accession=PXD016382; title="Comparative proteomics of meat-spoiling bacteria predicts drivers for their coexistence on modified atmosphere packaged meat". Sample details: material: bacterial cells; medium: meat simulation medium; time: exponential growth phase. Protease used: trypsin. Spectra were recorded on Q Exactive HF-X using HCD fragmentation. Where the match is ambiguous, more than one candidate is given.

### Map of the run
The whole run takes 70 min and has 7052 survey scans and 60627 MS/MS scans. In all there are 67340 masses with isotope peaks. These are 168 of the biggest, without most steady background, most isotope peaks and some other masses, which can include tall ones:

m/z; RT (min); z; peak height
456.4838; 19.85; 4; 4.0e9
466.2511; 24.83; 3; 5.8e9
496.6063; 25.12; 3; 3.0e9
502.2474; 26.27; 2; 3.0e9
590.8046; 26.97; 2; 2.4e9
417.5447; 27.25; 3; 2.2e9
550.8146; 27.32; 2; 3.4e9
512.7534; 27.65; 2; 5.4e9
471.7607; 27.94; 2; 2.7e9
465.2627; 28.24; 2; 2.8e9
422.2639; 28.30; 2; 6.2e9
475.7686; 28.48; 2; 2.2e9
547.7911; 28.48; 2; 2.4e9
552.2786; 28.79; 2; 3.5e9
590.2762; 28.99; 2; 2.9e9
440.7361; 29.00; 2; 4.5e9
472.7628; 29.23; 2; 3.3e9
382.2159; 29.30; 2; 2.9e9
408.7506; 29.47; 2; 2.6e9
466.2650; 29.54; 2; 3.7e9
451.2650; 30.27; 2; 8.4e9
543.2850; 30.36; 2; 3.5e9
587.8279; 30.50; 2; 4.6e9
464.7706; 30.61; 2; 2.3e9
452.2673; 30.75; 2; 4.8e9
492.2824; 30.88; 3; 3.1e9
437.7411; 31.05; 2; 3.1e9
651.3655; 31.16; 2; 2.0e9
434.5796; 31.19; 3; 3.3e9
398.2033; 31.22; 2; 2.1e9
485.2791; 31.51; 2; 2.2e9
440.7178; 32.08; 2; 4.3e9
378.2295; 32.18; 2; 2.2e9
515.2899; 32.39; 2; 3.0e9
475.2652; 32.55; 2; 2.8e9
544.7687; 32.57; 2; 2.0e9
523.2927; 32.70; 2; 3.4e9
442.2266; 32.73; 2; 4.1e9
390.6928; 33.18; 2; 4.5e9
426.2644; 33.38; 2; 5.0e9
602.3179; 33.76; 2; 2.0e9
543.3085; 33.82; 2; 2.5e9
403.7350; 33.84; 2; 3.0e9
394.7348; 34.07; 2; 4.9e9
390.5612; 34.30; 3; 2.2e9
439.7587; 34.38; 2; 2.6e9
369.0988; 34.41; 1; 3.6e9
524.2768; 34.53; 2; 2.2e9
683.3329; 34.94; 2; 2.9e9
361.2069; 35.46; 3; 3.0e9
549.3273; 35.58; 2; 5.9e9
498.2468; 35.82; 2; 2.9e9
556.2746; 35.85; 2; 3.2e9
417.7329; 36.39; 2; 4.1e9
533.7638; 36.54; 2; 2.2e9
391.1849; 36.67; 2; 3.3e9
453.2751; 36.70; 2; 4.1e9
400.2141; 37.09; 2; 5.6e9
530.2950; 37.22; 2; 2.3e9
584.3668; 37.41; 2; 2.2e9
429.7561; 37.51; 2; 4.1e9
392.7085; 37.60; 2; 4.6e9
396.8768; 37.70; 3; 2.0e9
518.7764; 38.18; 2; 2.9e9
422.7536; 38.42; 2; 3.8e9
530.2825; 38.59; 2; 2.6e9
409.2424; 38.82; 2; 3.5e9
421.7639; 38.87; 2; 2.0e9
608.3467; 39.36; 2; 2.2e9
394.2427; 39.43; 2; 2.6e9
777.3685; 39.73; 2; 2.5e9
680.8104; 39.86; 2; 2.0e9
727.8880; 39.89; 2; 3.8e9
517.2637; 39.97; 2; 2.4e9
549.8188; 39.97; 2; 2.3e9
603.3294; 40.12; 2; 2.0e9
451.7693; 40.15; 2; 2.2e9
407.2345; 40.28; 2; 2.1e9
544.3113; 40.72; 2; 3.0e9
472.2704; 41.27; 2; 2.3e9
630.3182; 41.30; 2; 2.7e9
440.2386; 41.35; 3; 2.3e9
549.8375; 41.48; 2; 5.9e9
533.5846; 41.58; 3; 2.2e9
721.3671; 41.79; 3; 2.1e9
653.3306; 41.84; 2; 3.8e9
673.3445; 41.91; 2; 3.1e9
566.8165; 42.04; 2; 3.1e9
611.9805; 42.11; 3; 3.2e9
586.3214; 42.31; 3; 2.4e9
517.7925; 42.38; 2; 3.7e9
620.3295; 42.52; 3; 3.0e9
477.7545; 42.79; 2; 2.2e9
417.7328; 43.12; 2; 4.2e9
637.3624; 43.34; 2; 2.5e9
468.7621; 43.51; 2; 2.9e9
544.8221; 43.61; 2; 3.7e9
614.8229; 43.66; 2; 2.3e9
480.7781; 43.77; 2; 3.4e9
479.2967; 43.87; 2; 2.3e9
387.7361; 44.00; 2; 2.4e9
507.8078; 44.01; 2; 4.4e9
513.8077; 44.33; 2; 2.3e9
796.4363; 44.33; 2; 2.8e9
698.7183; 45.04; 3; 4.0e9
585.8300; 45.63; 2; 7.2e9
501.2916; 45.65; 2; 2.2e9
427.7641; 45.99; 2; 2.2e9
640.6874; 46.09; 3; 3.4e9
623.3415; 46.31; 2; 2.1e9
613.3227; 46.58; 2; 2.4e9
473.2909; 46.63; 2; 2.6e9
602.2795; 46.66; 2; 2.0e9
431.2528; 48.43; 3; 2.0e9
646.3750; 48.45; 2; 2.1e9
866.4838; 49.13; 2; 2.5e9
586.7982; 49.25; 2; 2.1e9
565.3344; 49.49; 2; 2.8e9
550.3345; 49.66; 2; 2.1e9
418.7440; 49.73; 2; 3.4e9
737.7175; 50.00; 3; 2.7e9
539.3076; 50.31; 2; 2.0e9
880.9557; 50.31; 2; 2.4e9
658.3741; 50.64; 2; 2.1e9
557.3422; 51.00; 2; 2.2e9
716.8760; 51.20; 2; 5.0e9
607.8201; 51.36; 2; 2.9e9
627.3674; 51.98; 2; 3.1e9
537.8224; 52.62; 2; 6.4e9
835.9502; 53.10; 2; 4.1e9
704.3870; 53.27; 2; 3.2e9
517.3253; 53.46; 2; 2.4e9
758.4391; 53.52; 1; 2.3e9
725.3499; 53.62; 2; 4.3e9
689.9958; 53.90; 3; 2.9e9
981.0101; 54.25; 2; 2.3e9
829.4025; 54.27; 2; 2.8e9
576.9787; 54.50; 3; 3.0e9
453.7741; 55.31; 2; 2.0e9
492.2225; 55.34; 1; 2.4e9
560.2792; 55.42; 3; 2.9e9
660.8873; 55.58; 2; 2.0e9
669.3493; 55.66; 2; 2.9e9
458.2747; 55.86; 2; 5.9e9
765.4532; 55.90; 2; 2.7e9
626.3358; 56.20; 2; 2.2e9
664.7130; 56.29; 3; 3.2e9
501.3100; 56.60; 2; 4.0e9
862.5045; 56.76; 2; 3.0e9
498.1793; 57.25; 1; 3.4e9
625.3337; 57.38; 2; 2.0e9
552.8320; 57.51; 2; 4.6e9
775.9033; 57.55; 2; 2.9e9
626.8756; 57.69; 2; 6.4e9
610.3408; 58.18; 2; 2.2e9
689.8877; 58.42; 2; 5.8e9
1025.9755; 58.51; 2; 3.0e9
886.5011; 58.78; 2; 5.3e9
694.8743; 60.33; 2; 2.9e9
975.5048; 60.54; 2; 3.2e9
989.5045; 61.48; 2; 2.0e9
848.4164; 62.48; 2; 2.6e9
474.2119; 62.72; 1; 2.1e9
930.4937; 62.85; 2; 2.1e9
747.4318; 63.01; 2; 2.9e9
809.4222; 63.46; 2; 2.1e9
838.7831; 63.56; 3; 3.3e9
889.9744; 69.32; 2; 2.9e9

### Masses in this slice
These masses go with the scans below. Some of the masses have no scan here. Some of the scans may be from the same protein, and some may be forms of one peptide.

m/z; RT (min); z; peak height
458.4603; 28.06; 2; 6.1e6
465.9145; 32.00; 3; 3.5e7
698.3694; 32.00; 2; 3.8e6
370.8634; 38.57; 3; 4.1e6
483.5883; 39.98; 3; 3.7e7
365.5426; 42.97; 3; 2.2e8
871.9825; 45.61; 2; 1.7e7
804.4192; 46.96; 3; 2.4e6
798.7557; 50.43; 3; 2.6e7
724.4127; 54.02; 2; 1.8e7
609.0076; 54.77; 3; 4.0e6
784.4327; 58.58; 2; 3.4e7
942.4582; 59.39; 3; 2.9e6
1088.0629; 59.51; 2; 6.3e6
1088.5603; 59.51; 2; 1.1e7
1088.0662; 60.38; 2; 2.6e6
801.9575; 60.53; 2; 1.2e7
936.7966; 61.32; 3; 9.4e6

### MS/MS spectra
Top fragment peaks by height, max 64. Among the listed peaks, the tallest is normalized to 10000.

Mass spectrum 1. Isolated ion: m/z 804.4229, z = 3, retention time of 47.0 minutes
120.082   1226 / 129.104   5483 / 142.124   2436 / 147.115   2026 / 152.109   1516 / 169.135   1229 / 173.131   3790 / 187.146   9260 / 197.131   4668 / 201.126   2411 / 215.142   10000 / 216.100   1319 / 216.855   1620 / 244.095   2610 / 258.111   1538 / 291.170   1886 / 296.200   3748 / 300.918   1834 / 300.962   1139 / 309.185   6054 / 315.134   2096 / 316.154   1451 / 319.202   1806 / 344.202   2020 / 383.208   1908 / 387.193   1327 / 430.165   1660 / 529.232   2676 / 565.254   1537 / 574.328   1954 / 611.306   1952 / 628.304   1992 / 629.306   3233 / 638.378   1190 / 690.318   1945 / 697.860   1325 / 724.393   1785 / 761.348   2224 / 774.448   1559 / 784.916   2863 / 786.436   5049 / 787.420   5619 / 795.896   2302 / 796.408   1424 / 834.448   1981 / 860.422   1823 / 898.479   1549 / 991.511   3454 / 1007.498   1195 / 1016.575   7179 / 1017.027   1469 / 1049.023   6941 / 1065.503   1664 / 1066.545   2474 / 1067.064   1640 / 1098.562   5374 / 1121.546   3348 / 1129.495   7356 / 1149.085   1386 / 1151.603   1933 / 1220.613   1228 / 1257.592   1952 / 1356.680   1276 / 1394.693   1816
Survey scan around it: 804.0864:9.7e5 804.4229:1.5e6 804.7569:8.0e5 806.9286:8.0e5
Leading candidate: LTVDGEQVVLVKPTTYM(+15.99)NDSGK picked at isotope +1 [almost certain, 98%]
Explained peaks:
  147.12 y1
  291.17 y3
  1129.50 y10
  565.25 y10++
  1257.59 y11
  629.31 y11++
  784.92 y14++
  834.45 y15++
  898.48 y16++
  991.51 y18++
  1049.02 y19++
  1098.56 y20++
  1149.09 y21++
  215.14 b2
  129.10 y1-H2O
  1065.50 y10-CH4SO
  1017.03 y19-CH4SO++
  197.13 b2-H2O
  296.20 b3-H2O
  187.15 a2
  315.13 internal-GEQ
  316.15 internal-TVD
  430.17 internal-DGEQ

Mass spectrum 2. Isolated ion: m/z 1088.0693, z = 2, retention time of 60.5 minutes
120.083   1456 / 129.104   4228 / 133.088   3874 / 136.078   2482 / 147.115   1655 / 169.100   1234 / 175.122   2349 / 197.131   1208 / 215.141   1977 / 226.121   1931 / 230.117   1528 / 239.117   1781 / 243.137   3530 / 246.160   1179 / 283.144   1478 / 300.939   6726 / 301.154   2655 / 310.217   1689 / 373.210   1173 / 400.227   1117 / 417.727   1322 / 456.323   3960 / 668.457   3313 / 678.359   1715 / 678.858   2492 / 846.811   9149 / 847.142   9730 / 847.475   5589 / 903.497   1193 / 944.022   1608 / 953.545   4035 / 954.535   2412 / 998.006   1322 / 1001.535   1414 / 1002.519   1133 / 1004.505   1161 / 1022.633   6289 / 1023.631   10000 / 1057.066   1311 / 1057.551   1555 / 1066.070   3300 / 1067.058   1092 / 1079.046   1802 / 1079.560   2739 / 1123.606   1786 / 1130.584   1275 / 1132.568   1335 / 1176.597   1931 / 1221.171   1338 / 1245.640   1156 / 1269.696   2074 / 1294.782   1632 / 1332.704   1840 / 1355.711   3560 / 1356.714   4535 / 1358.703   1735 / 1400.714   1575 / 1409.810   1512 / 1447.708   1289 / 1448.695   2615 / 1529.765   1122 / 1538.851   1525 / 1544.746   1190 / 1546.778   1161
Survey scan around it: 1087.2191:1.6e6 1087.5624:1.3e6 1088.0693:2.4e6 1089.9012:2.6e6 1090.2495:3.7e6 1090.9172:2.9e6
Leading candidate: STLAIEEWIQGNGVSELSNK [highly likely, 90%]
Explained peaks:
  147.12 y1
  1004.51 y10
  1132.57 y11
  1245.64 y12
  373.21 b4
  129.10 y1-H2O
  1079.05 p-H2O++

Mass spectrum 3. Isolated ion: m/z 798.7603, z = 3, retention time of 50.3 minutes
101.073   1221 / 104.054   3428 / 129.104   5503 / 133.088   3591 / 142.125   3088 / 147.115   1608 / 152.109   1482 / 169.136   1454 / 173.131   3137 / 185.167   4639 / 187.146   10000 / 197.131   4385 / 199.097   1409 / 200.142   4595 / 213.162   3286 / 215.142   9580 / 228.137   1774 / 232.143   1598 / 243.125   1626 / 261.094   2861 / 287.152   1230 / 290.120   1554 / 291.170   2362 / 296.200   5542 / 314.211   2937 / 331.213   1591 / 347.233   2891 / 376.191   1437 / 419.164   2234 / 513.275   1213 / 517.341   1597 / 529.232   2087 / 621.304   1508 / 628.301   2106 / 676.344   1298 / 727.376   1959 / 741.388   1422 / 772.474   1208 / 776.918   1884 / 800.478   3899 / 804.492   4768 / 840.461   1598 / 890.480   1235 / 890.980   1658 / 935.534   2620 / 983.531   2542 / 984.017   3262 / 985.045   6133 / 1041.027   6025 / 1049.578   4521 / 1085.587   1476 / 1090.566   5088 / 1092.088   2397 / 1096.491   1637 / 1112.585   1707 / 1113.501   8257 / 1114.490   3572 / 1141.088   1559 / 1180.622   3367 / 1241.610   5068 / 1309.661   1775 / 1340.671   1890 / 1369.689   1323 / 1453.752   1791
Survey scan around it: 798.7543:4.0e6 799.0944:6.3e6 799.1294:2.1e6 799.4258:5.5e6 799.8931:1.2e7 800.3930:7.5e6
Leading candidate: LTVDGEQVVLVKPTTYMNDSGK [highly likely, 90%]
Explained peaks:
  147.12 y1
  291.17 y3
  1113.50 y10
  621.30 y11++
  1340.67 y12
  1453.75 y13
  727.38 y13++
  776.92 y14++
  890.48 y16++
  1041.03 y19++
  1090.57 y20++
  1141.09 y21++
  215.14 b2
  314.21 b3
  129.10 y1-H2O
  197.13 b2-H2O
  296.20 b3-H2O
  187.15 a2
  101.07 imm. Q
  104.05 imm. M
  890.98 y16++ isotope

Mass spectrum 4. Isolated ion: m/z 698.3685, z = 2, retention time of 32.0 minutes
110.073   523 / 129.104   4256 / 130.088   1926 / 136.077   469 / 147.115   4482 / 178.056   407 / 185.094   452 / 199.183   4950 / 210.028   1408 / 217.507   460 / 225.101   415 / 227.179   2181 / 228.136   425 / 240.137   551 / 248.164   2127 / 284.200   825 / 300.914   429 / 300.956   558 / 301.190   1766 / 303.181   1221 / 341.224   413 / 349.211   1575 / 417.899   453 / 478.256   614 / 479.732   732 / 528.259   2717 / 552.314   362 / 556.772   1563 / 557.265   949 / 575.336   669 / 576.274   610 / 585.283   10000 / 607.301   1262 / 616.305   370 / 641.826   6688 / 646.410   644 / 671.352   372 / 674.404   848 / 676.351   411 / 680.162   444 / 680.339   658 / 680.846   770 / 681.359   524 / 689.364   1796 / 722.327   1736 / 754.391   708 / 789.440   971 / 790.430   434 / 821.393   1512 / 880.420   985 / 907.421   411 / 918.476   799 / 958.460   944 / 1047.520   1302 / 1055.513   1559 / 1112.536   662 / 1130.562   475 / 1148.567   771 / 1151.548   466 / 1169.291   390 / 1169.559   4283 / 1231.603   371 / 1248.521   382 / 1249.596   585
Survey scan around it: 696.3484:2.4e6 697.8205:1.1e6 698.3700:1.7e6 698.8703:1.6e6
Leading candidate: ILGGPHVDEETTK [almost certain, 99%]
Explained peaks:
  147.12 y1
  248.16 y2
  349.21 y3
  478.26 y4
  607.30 y5
  722.33 y6
  821.39 y7
  958.46 y8
  479.73 y8++
  1055.51 y9
  528.26 y9++
  1112.54 y10
  556.77 y10++
  1169.56 y11
  585.28 y11++
  641.83 y12++
  227.18 b2
  284.20 b3
  341.22 b4
  575.34 b6
  674.40 b7
  789.44 b8
  918.48 b9
  1047.52 b10
  1148.57 b11
  129.10 y1-H2O
  130.09 y1-NH3
  1151.55 y11-H2O
  576.27 y11-H2O++
  1130.56 b11-H2O
  1231.60 b12-H2O
  616.31 b12-H2O++
  199.18 a2
  646.41 a7
  689.36 p-H2O++
  228.14 internal-LGG
  110.07 imm. H

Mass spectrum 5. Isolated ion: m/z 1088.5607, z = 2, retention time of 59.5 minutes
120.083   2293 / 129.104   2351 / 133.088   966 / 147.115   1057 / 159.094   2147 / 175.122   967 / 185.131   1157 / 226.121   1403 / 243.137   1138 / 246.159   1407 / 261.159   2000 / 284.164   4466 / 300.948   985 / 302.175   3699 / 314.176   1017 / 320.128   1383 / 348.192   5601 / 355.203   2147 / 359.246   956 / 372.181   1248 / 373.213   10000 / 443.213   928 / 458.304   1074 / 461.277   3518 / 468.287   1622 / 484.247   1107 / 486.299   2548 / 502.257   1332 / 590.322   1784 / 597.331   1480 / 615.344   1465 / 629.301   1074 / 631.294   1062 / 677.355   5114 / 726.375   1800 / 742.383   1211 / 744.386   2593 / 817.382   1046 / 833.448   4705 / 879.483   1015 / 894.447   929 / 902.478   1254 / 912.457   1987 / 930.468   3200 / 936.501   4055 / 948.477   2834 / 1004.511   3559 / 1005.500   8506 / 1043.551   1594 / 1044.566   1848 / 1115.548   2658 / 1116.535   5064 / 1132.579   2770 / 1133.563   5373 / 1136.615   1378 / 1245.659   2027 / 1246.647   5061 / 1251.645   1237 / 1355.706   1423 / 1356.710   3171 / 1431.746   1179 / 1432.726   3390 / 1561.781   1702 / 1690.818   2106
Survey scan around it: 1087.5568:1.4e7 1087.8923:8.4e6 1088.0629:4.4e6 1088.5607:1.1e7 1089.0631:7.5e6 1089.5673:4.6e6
Against scan 2, this peptide measures about 0.98 Da heavier. Shared peaks include that scan's b4 and y1. Shifted by that mass: that scan's y10 to 1005.50, y11 to 1133.56, y12 to 1246.65.
Leading candidate: STLAIEEWIQGN(+0.98)GVSELSNK [almost certain, 99%]
Explained peaks:
  147.12 y1
  261.16 y2
  348.19 y3
  461.28 y4
  590.32 y5
  677.36 y6
  833.45 y8
  948.48 y9
  1005.50 y10
  1133.56 y11
  1246.65 y12
  1432.73 y13
  1561.78 y14
  1690.82 y15
  302.18 b3
  373.21 b4
  486.30 b5
  615.34 b6
  744.39 b7
  930.47 b8
  1043.55 b9
  129.10 y1-H2O
  1115.55 y11-H2O
  1116.54 y11-NH3
  284.16 b3-H2O
  355.20 b4-H2O
  468.29 b5-H2O
  597.33 b6-H2O
  726.38 b7-H2O
  912.46 b8-H2O
  458.30 a5
  902.48 a8
  185.13 internal-LA
  243.14 internal-IE
  314.18 internal-AIE
  372.18 internal-IEE
  159.09 imm. W

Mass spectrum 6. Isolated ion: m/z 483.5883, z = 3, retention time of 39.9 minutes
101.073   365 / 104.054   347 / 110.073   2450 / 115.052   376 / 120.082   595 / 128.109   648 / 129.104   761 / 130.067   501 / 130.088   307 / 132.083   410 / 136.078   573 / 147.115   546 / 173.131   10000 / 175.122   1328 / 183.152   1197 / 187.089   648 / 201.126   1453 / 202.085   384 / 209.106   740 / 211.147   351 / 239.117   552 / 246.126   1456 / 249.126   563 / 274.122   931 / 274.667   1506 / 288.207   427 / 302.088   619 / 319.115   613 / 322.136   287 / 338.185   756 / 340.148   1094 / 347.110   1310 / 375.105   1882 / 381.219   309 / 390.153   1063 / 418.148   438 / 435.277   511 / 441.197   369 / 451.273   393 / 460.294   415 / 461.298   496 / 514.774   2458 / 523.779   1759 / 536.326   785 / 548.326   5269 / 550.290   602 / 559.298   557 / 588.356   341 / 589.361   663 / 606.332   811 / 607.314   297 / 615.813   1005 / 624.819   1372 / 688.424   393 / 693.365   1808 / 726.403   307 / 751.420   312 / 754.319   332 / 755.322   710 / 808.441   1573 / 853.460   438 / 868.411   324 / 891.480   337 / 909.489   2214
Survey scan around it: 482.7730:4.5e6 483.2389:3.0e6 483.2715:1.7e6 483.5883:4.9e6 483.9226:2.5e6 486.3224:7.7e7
Leading candidate: SIMAHTGSQTFLR [almost certain, 99%]
Explained peaks:
  175.12 y1
  288.21 y2
  435.28 y3
  536.33 y4
  751.42 y6
  808.44 y7
  909.49 y8
  523.78 y9++
  559.30 y10++
  624.82 y11++
  201.13 b2
  891.48 y8-H2O
  514.77 y9-H2O++
  550.29 y10-H2O++
  615.81 y11-H2O++
  173.13 a2
  209.11 internal-AH
  239.12 internal-HT
  249.13 internal-TF
  340.15 internal-MAH
  441.20 internal-MAHT
  101.07 imm. Q
  104.05 imm. M
  110.07 imm. H
  120.08 imm. F

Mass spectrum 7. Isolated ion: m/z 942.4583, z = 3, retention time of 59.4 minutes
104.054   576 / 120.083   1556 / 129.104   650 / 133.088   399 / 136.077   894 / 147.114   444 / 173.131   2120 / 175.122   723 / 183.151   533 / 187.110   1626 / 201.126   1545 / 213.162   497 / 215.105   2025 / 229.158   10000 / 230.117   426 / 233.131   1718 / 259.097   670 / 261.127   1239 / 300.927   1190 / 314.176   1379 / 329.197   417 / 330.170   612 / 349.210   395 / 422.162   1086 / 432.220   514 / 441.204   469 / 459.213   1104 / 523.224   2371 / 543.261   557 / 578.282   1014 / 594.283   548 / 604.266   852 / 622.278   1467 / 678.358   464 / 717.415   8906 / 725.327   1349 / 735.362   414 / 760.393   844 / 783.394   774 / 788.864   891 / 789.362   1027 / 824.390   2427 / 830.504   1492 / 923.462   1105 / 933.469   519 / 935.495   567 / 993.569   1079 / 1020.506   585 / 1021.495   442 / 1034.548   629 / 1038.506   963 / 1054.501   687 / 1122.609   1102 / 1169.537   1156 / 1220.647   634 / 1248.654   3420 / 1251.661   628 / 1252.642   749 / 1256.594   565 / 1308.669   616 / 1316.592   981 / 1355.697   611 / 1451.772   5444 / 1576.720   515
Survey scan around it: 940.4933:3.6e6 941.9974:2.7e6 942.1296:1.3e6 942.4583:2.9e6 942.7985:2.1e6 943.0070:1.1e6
Leading candidate: DVVFANHPGTPLPYFDMVVM(+15.99)NDTTK picked at isotope +1 [almost certain, 99%]
Explained peaks:
  147.11 y1
  349.21 y3
  578.28 y5
  725.33 y6
  824.39 y7
  923.46 y8
  1054.50 y9
  1169.54 y10
  1316.59 y11
  1576.72 y13
  788.86 y13++
  1021.50 y18++
  215.11 b2
  314.18 b3
  783.39 b7
  1038.51 b10
  1248.65 b12
  129.10 y1-H2O
  760.39 y7-CH4SO
  1020.51 b10-H2O
  187.11 a2
  523.22 internal-PYFD
  104.05 imm. M
  120.08 imm. F
  136.08 imm. Y
  789.36 y13++ isotope

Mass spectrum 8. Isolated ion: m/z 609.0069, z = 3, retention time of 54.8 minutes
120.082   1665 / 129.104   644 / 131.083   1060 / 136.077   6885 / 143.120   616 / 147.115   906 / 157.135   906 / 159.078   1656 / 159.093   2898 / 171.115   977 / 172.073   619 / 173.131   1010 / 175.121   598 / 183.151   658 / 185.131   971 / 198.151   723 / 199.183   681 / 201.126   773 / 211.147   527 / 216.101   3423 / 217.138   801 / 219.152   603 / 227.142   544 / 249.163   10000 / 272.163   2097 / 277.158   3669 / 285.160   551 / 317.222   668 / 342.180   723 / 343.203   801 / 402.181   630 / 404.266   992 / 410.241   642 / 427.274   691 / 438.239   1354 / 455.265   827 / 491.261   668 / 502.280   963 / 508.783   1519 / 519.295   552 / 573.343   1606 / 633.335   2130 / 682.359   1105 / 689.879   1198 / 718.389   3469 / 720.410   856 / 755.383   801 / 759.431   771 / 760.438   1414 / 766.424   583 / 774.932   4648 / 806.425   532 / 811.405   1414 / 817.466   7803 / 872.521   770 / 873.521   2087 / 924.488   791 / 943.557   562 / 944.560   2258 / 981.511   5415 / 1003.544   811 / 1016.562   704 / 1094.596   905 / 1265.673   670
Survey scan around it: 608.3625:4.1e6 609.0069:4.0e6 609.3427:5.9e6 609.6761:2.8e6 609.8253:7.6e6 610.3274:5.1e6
Leading candidate: YIIGLGNIGLEYDKTR [almost certain, 99%]
Explained peaks:
  175.12 y1
  404.27 y3
  519.30 y4
  682.36 y5
  811.41 y6
  924.49 y7
  981.51 y8
  491.26 y8++
  1094.60 y9
  1265.67 y11
  633.34 y11++
  689.88 y12++
  718.39 y13++
  774.93 y14++
  277.16 b2
  766.42 b14-H2O++
  249.16 a2
  143.12 internal-IG-CO
  171.12 internal-IG
  172.07 internal-GN
  285.16 internal-LGN
  342.18 internal-GLGN
  136.08 imm. Y
Likely interfering peptide: SALALDDIVAVK (2+), giving y1 147.12, b2 159.08, b3 272.16, y3 317.22, b4 343.20, y7 759.43, y8 872.52, y9 943.56

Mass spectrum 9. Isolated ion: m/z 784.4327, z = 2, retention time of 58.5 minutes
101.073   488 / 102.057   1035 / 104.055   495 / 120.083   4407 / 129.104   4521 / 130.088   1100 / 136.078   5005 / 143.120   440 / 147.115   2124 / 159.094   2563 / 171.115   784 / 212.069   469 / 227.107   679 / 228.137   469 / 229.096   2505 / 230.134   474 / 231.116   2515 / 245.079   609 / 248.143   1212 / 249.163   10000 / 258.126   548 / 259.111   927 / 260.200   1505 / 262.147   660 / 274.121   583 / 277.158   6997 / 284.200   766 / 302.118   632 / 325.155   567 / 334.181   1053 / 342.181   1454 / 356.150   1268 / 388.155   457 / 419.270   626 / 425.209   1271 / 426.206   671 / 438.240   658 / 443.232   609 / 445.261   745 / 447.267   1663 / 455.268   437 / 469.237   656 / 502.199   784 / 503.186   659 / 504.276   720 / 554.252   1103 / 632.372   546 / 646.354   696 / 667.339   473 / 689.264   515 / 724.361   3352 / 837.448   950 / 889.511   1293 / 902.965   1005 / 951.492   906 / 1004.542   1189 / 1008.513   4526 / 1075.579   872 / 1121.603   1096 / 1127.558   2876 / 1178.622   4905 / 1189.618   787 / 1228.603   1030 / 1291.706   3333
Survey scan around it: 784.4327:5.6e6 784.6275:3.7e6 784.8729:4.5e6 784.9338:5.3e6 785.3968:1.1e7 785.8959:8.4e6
Relative to scan 8, the neutral mass is about 257.15 Da lighter. Recurring here: scan 8's b2. Shifted by that mass: that scan's y3 to 147.12 (y1 here), y4 to 262.15 (y2 here), y5 to 425.21 (y3 here), y6 to 554.25 (y4 here), y7 to 667.34 (y5 here).
Leading candidate: YIIGLGNIGLEYDK [almost certain, 99%]
Explained peaks:
  147.12 y1
  262.15 y2
  425.21 y3
  554.25 y4
  667.34 y5
  724.36 y6
  837.45 y7
  951.49 y8
  1008.51 y9
  1121.60 y10
  1178.62 y11
  1291.71 y12
  646.35 y12++
  277.16 b2
  447.27 b4
  129.10 y1-H2O
  130.09 y1-NH3
  249.16 a2
  419.27 a4
  143.12 internal-IG-CO
  171.12 internal-IG
  228.14 internal-NI
  284.20 internal-IIG
  342.18 internal-GLGN
  102.06 imm. E
  136.08 imm. Y

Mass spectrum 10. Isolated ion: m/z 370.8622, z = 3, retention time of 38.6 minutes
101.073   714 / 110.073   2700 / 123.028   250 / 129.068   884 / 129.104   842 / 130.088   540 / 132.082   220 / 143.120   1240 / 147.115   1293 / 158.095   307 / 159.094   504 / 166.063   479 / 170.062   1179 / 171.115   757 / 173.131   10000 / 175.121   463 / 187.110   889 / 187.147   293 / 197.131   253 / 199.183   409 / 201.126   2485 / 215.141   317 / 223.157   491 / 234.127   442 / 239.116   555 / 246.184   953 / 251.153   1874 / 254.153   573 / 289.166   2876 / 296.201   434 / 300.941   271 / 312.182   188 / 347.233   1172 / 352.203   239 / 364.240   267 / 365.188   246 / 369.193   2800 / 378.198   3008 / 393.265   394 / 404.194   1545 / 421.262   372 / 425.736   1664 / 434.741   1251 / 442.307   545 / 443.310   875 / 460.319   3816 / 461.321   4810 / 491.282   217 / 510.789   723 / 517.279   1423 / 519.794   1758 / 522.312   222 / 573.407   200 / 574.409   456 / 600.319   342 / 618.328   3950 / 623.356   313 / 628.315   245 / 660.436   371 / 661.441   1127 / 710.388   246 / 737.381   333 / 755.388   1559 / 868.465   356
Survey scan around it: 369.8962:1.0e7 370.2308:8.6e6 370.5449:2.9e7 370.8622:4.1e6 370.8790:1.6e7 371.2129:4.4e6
Leading candidate: WDVSPHIEK [highly likely, 90%]
Explained peaks:
  147.12 y1
  623.36 y5
  312.18 y5++
  710.39 y6
  129.10 y1-H2O
  130.09 y1-NH3
  365.19 p-NH3+++
  110.07 imm. H
  159.09 imm. W

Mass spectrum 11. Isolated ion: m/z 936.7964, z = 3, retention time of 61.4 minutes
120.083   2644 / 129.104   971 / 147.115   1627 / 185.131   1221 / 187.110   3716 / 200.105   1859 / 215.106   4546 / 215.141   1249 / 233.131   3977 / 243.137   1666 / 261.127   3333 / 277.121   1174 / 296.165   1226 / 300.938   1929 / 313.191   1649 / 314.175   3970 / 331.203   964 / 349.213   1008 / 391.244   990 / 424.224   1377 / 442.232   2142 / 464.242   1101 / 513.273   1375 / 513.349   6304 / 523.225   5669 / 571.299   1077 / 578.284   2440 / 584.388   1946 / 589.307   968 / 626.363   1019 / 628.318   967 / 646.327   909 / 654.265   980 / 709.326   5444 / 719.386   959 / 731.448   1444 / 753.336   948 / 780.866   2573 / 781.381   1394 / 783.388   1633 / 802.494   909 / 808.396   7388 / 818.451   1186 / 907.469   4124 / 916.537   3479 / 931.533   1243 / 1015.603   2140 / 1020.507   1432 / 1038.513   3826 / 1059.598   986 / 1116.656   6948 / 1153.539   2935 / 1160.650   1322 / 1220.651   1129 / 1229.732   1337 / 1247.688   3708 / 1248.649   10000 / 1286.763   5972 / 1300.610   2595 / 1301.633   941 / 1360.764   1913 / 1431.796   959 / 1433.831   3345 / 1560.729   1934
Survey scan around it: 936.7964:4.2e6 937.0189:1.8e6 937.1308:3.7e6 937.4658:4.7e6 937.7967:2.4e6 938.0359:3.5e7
Leading candidate: DVVFANHPGTPLPYFDMVVMNDTTK [almost certain, 98%]
Explained peaks:
  147.12 y1
  349.21 y3
  464.24 y4
  578.28 y5
  709.33 y6
  808.40 y7
  907.47 y8
  1153.54 y10
  1300.61 y11
  1560.73 y13
  780.87 y13++
  215.11 b2
  314.18 b3
  646.33 b6
  783.39 b7
  1038.51 b10
  1248.65 b12
  129.10 y1-H2O
  331.20 y3-H2O
  296.17 b3-H2O
  628.32 b6-H2O
  1020.51 b10-H2O
  187.11 a2
  1220.65 a12
  233.13 internal-PY-CO
  261.13 internal-PY
  523.23 internal-PYFD
  654.27 internal-PYFDM
  753.34 internal-PYFDMV
  120.08 imm. F
Likely interfering peptide: ALEQALSTQIVDNVLMK (2+), giving b2 185.13, y3 391.24, b4 442.23, b5 513.27, b6 626.36, y6 719.39, y7 818.45, y9 1059.60, y10 1160.65, y11 1247.69, y12 1360.76

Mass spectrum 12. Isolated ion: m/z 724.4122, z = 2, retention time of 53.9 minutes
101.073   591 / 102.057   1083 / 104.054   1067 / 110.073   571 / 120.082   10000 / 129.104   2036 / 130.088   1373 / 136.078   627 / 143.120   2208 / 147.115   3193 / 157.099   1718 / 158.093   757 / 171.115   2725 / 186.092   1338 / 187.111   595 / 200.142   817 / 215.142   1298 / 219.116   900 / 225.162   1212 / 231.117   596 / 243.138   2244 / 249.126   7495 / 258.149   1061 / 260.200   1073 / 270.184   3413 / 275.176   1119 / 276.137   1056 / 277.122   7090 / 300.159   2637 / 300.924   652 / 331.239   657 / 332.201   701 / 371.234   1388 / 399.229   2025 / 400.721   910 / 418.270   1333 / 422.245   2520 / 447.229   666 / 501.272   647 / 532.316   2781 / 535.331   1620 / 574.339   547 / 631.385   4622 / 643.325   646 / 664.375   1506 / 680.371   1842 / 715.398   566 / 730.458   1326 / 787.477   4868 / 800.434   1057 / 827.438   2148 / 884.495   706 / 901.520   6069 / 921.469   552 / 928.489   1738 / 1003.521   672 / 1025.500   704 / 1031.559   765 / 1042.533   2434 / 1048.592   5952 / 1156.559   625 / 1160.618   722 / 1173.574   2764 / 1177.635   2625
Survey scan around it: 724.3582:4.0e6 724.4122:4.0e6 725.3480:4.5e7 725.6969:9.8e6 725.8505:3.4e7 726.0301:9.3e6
Leading candidate: VGLEFNGVVNSALK picked at isotope +1 [almost certain, 99%]
Explained peaks:
  147.12 y1
  260.20 y2
  331.24 y3
  418.27 y4
  532.32 y5
  631.39 y6
  730.46 y7
  787.48 y8
  901.52 y9
  1048.59 y10
  1177.64 y11
  157.10 b2
  270.18 b3
  399.23 b4
  130.09 y1-NH3
  884.50 y9-NH3
  1031.56 y10-NH3
  1160.62 y11-NH3
  129.10 a2
  371.23 a4
  715.40 p-NH3++
  143.12 internal-GL-CO
  171.12 internal-GL
  215.14 internal-LE-CO
  243.14 internal-LE
  249.13 internal-EF-CO
  277.12 internal-EF
  300.16 internal-GLE
  447.23 internal-GLEF
  102.06 imm. E
  120.08 imm. F

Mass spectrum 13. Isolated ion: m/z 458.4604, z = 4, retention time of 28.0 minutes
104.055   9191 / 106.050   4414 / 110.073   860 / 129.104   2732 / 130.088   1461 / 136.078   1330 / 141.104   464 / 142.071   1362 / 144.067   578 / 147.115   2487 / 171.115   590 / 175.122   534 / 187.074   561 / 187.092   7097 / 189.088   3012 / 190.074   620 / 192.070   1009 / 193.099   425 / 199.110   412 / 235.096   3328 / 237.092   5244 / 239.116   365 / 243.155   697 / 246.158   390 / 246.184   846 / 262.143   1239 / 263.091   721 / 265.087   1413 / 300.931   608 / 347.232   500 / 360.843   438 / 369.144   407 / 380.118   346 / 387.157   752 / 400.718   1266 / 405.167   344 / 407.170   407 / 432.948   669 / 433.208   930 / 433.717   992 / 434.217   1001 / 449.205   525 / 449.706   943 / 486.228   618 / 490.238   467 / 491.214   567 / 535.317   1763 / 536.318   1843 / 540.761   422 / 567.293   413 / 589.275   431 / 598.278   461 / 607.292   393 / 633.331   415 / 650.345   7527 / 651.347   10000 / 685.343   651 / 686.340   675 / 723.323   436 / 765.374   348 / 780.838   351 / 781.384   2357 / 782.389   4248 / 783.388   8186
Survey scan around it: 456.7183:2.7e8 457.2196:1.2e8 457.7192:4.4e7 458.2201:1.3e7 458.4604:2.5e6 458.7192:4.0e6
Leading candidate: unassigned

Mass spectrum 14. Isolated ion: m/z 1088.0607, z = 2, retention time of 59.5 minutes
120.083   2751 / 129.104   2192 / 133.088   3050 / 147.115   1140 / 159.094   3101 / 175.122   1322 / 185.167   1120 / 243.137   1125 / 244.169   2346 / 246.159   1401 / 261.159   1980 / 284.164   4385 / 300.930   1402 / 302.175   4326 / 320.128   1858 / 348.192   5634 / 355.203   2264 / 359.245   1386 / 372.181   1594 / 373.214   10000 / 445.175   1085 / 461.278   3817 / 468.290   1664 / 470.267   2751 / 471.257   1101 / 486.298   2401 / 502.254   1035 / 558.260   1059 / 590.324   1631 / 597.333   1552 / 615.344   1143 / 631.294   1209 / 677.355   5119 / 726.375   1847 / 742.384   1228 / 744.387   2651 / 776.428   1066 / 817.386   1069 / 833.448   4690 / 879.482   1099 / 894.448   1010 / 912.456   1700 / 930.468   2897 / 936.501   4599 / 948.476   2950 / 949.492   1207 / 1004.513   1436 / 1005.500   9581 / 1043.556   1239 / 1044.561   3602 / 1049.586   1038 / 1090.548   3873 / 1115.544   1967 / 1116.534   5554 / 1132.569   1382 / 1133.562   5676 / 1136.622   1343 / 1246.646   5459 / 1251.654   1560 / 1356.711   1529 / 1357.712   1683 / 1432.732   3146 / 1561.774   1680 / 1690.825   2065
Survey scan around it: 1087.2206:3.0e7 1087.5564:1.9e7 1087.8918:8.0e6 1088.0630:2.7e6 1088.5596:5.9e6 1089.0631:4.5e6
The same precursor as scan 2. The peaks in common include that scan's b4, y1, y10 and y11.
Leading candidate: STLAIEEWIQGNGVSELSNK [almost certain, 99%]
Explained peaks:
  147.12 y1
  261.16 y2
  348.19 y3
  461.28 y4
  590.32 y5
  677.36 y6
  776.43 y7
  833.45 y8
  1004.51 y10
  1132.57 y11
  302.18 b3
  373.21 b4
  486.30 b5
  615.34 b6
  744.39 b7
  930.47 b8
  1043.56 b9
  129.10 y1-H2O
  1115.54 y11-NH3
  284.16 b3-H2O
  355.20 b4-H2O
  468.29 b5-H2O
  597.33 b6-H2O
  726.38 b7-H2O
  912.46 b8-H2O
  243.14 internal-IE
  372.18 internal-IEE
  445.18 internal-EEW
  558.26 internal-IEEW
  159.09 imm. W

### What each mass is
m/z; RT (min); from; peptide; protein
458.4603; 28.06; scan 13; not assigned; -
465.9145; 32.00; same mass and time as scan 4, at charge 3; ILGGPHVDEETTK; Uncharacterized protein (A0AB35FX47)
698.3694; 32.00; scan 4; ILGGPHVDEETTK; Uncharacterized protein (A0AB35FX47)
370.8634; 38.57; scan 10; WDVSPHIEK; Uncharacterized protein (A0AB35FX47)
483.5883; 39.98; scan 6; SIMAHTGSQTFLR; pth
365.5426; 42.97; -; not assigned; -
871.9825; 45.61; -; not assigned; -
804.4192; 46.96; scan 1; LTVDGEQVVLVKPTTYM(+15.99)NDSGK picked at isotope +1; pth
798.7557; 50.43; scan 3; LTVDGEQVVLVKPTTYMNDSGK; pth
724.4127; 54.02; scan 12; VGLEFNGVVNSALK picked at isotope +1; rnr
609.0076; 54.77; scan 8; YIIGLGNIGLEYDKTR; pth
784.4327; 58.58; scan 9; YIIGLGNIGLEYDK; pth
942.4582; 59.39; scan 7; DVVFANHPGTPLPYFDMVVM(+15.99)NDTTK picked at isotope +1; Uncharacterized protein (A0AB35FX47)
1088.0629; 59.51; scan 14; STLAIEEWIQGNGVSELSNK; pth
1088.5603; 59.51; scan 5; STLAIEEWIQGN(+0.98)GVSELSNK; pth
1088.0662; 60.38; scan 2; STLAIEEWIQGNGVSELSNK; pth
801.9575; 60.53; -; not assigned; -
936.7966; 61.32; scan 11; DVVFANHPGTPLPYFDMVVMNDTTK; Uncharacterized protein (A0AB35FX47)

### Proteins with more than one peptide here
- Scans 1, 2, 3, 5, 6, 8, 9 and 14: 5 peptides of Peptidyl-tRNA hydrolase (pth, A0AB35G1N0). These scans cover residues 3-18, 49-70, 117-129 and 167-186 of its 189 residues.
- Scans 4, 7, 10 and 11: 3 peptides of Uncharacterized protein (KII88_00085, A0AB35FX47). These scans cover residues 82-103 and 167-191 of its 263 residues.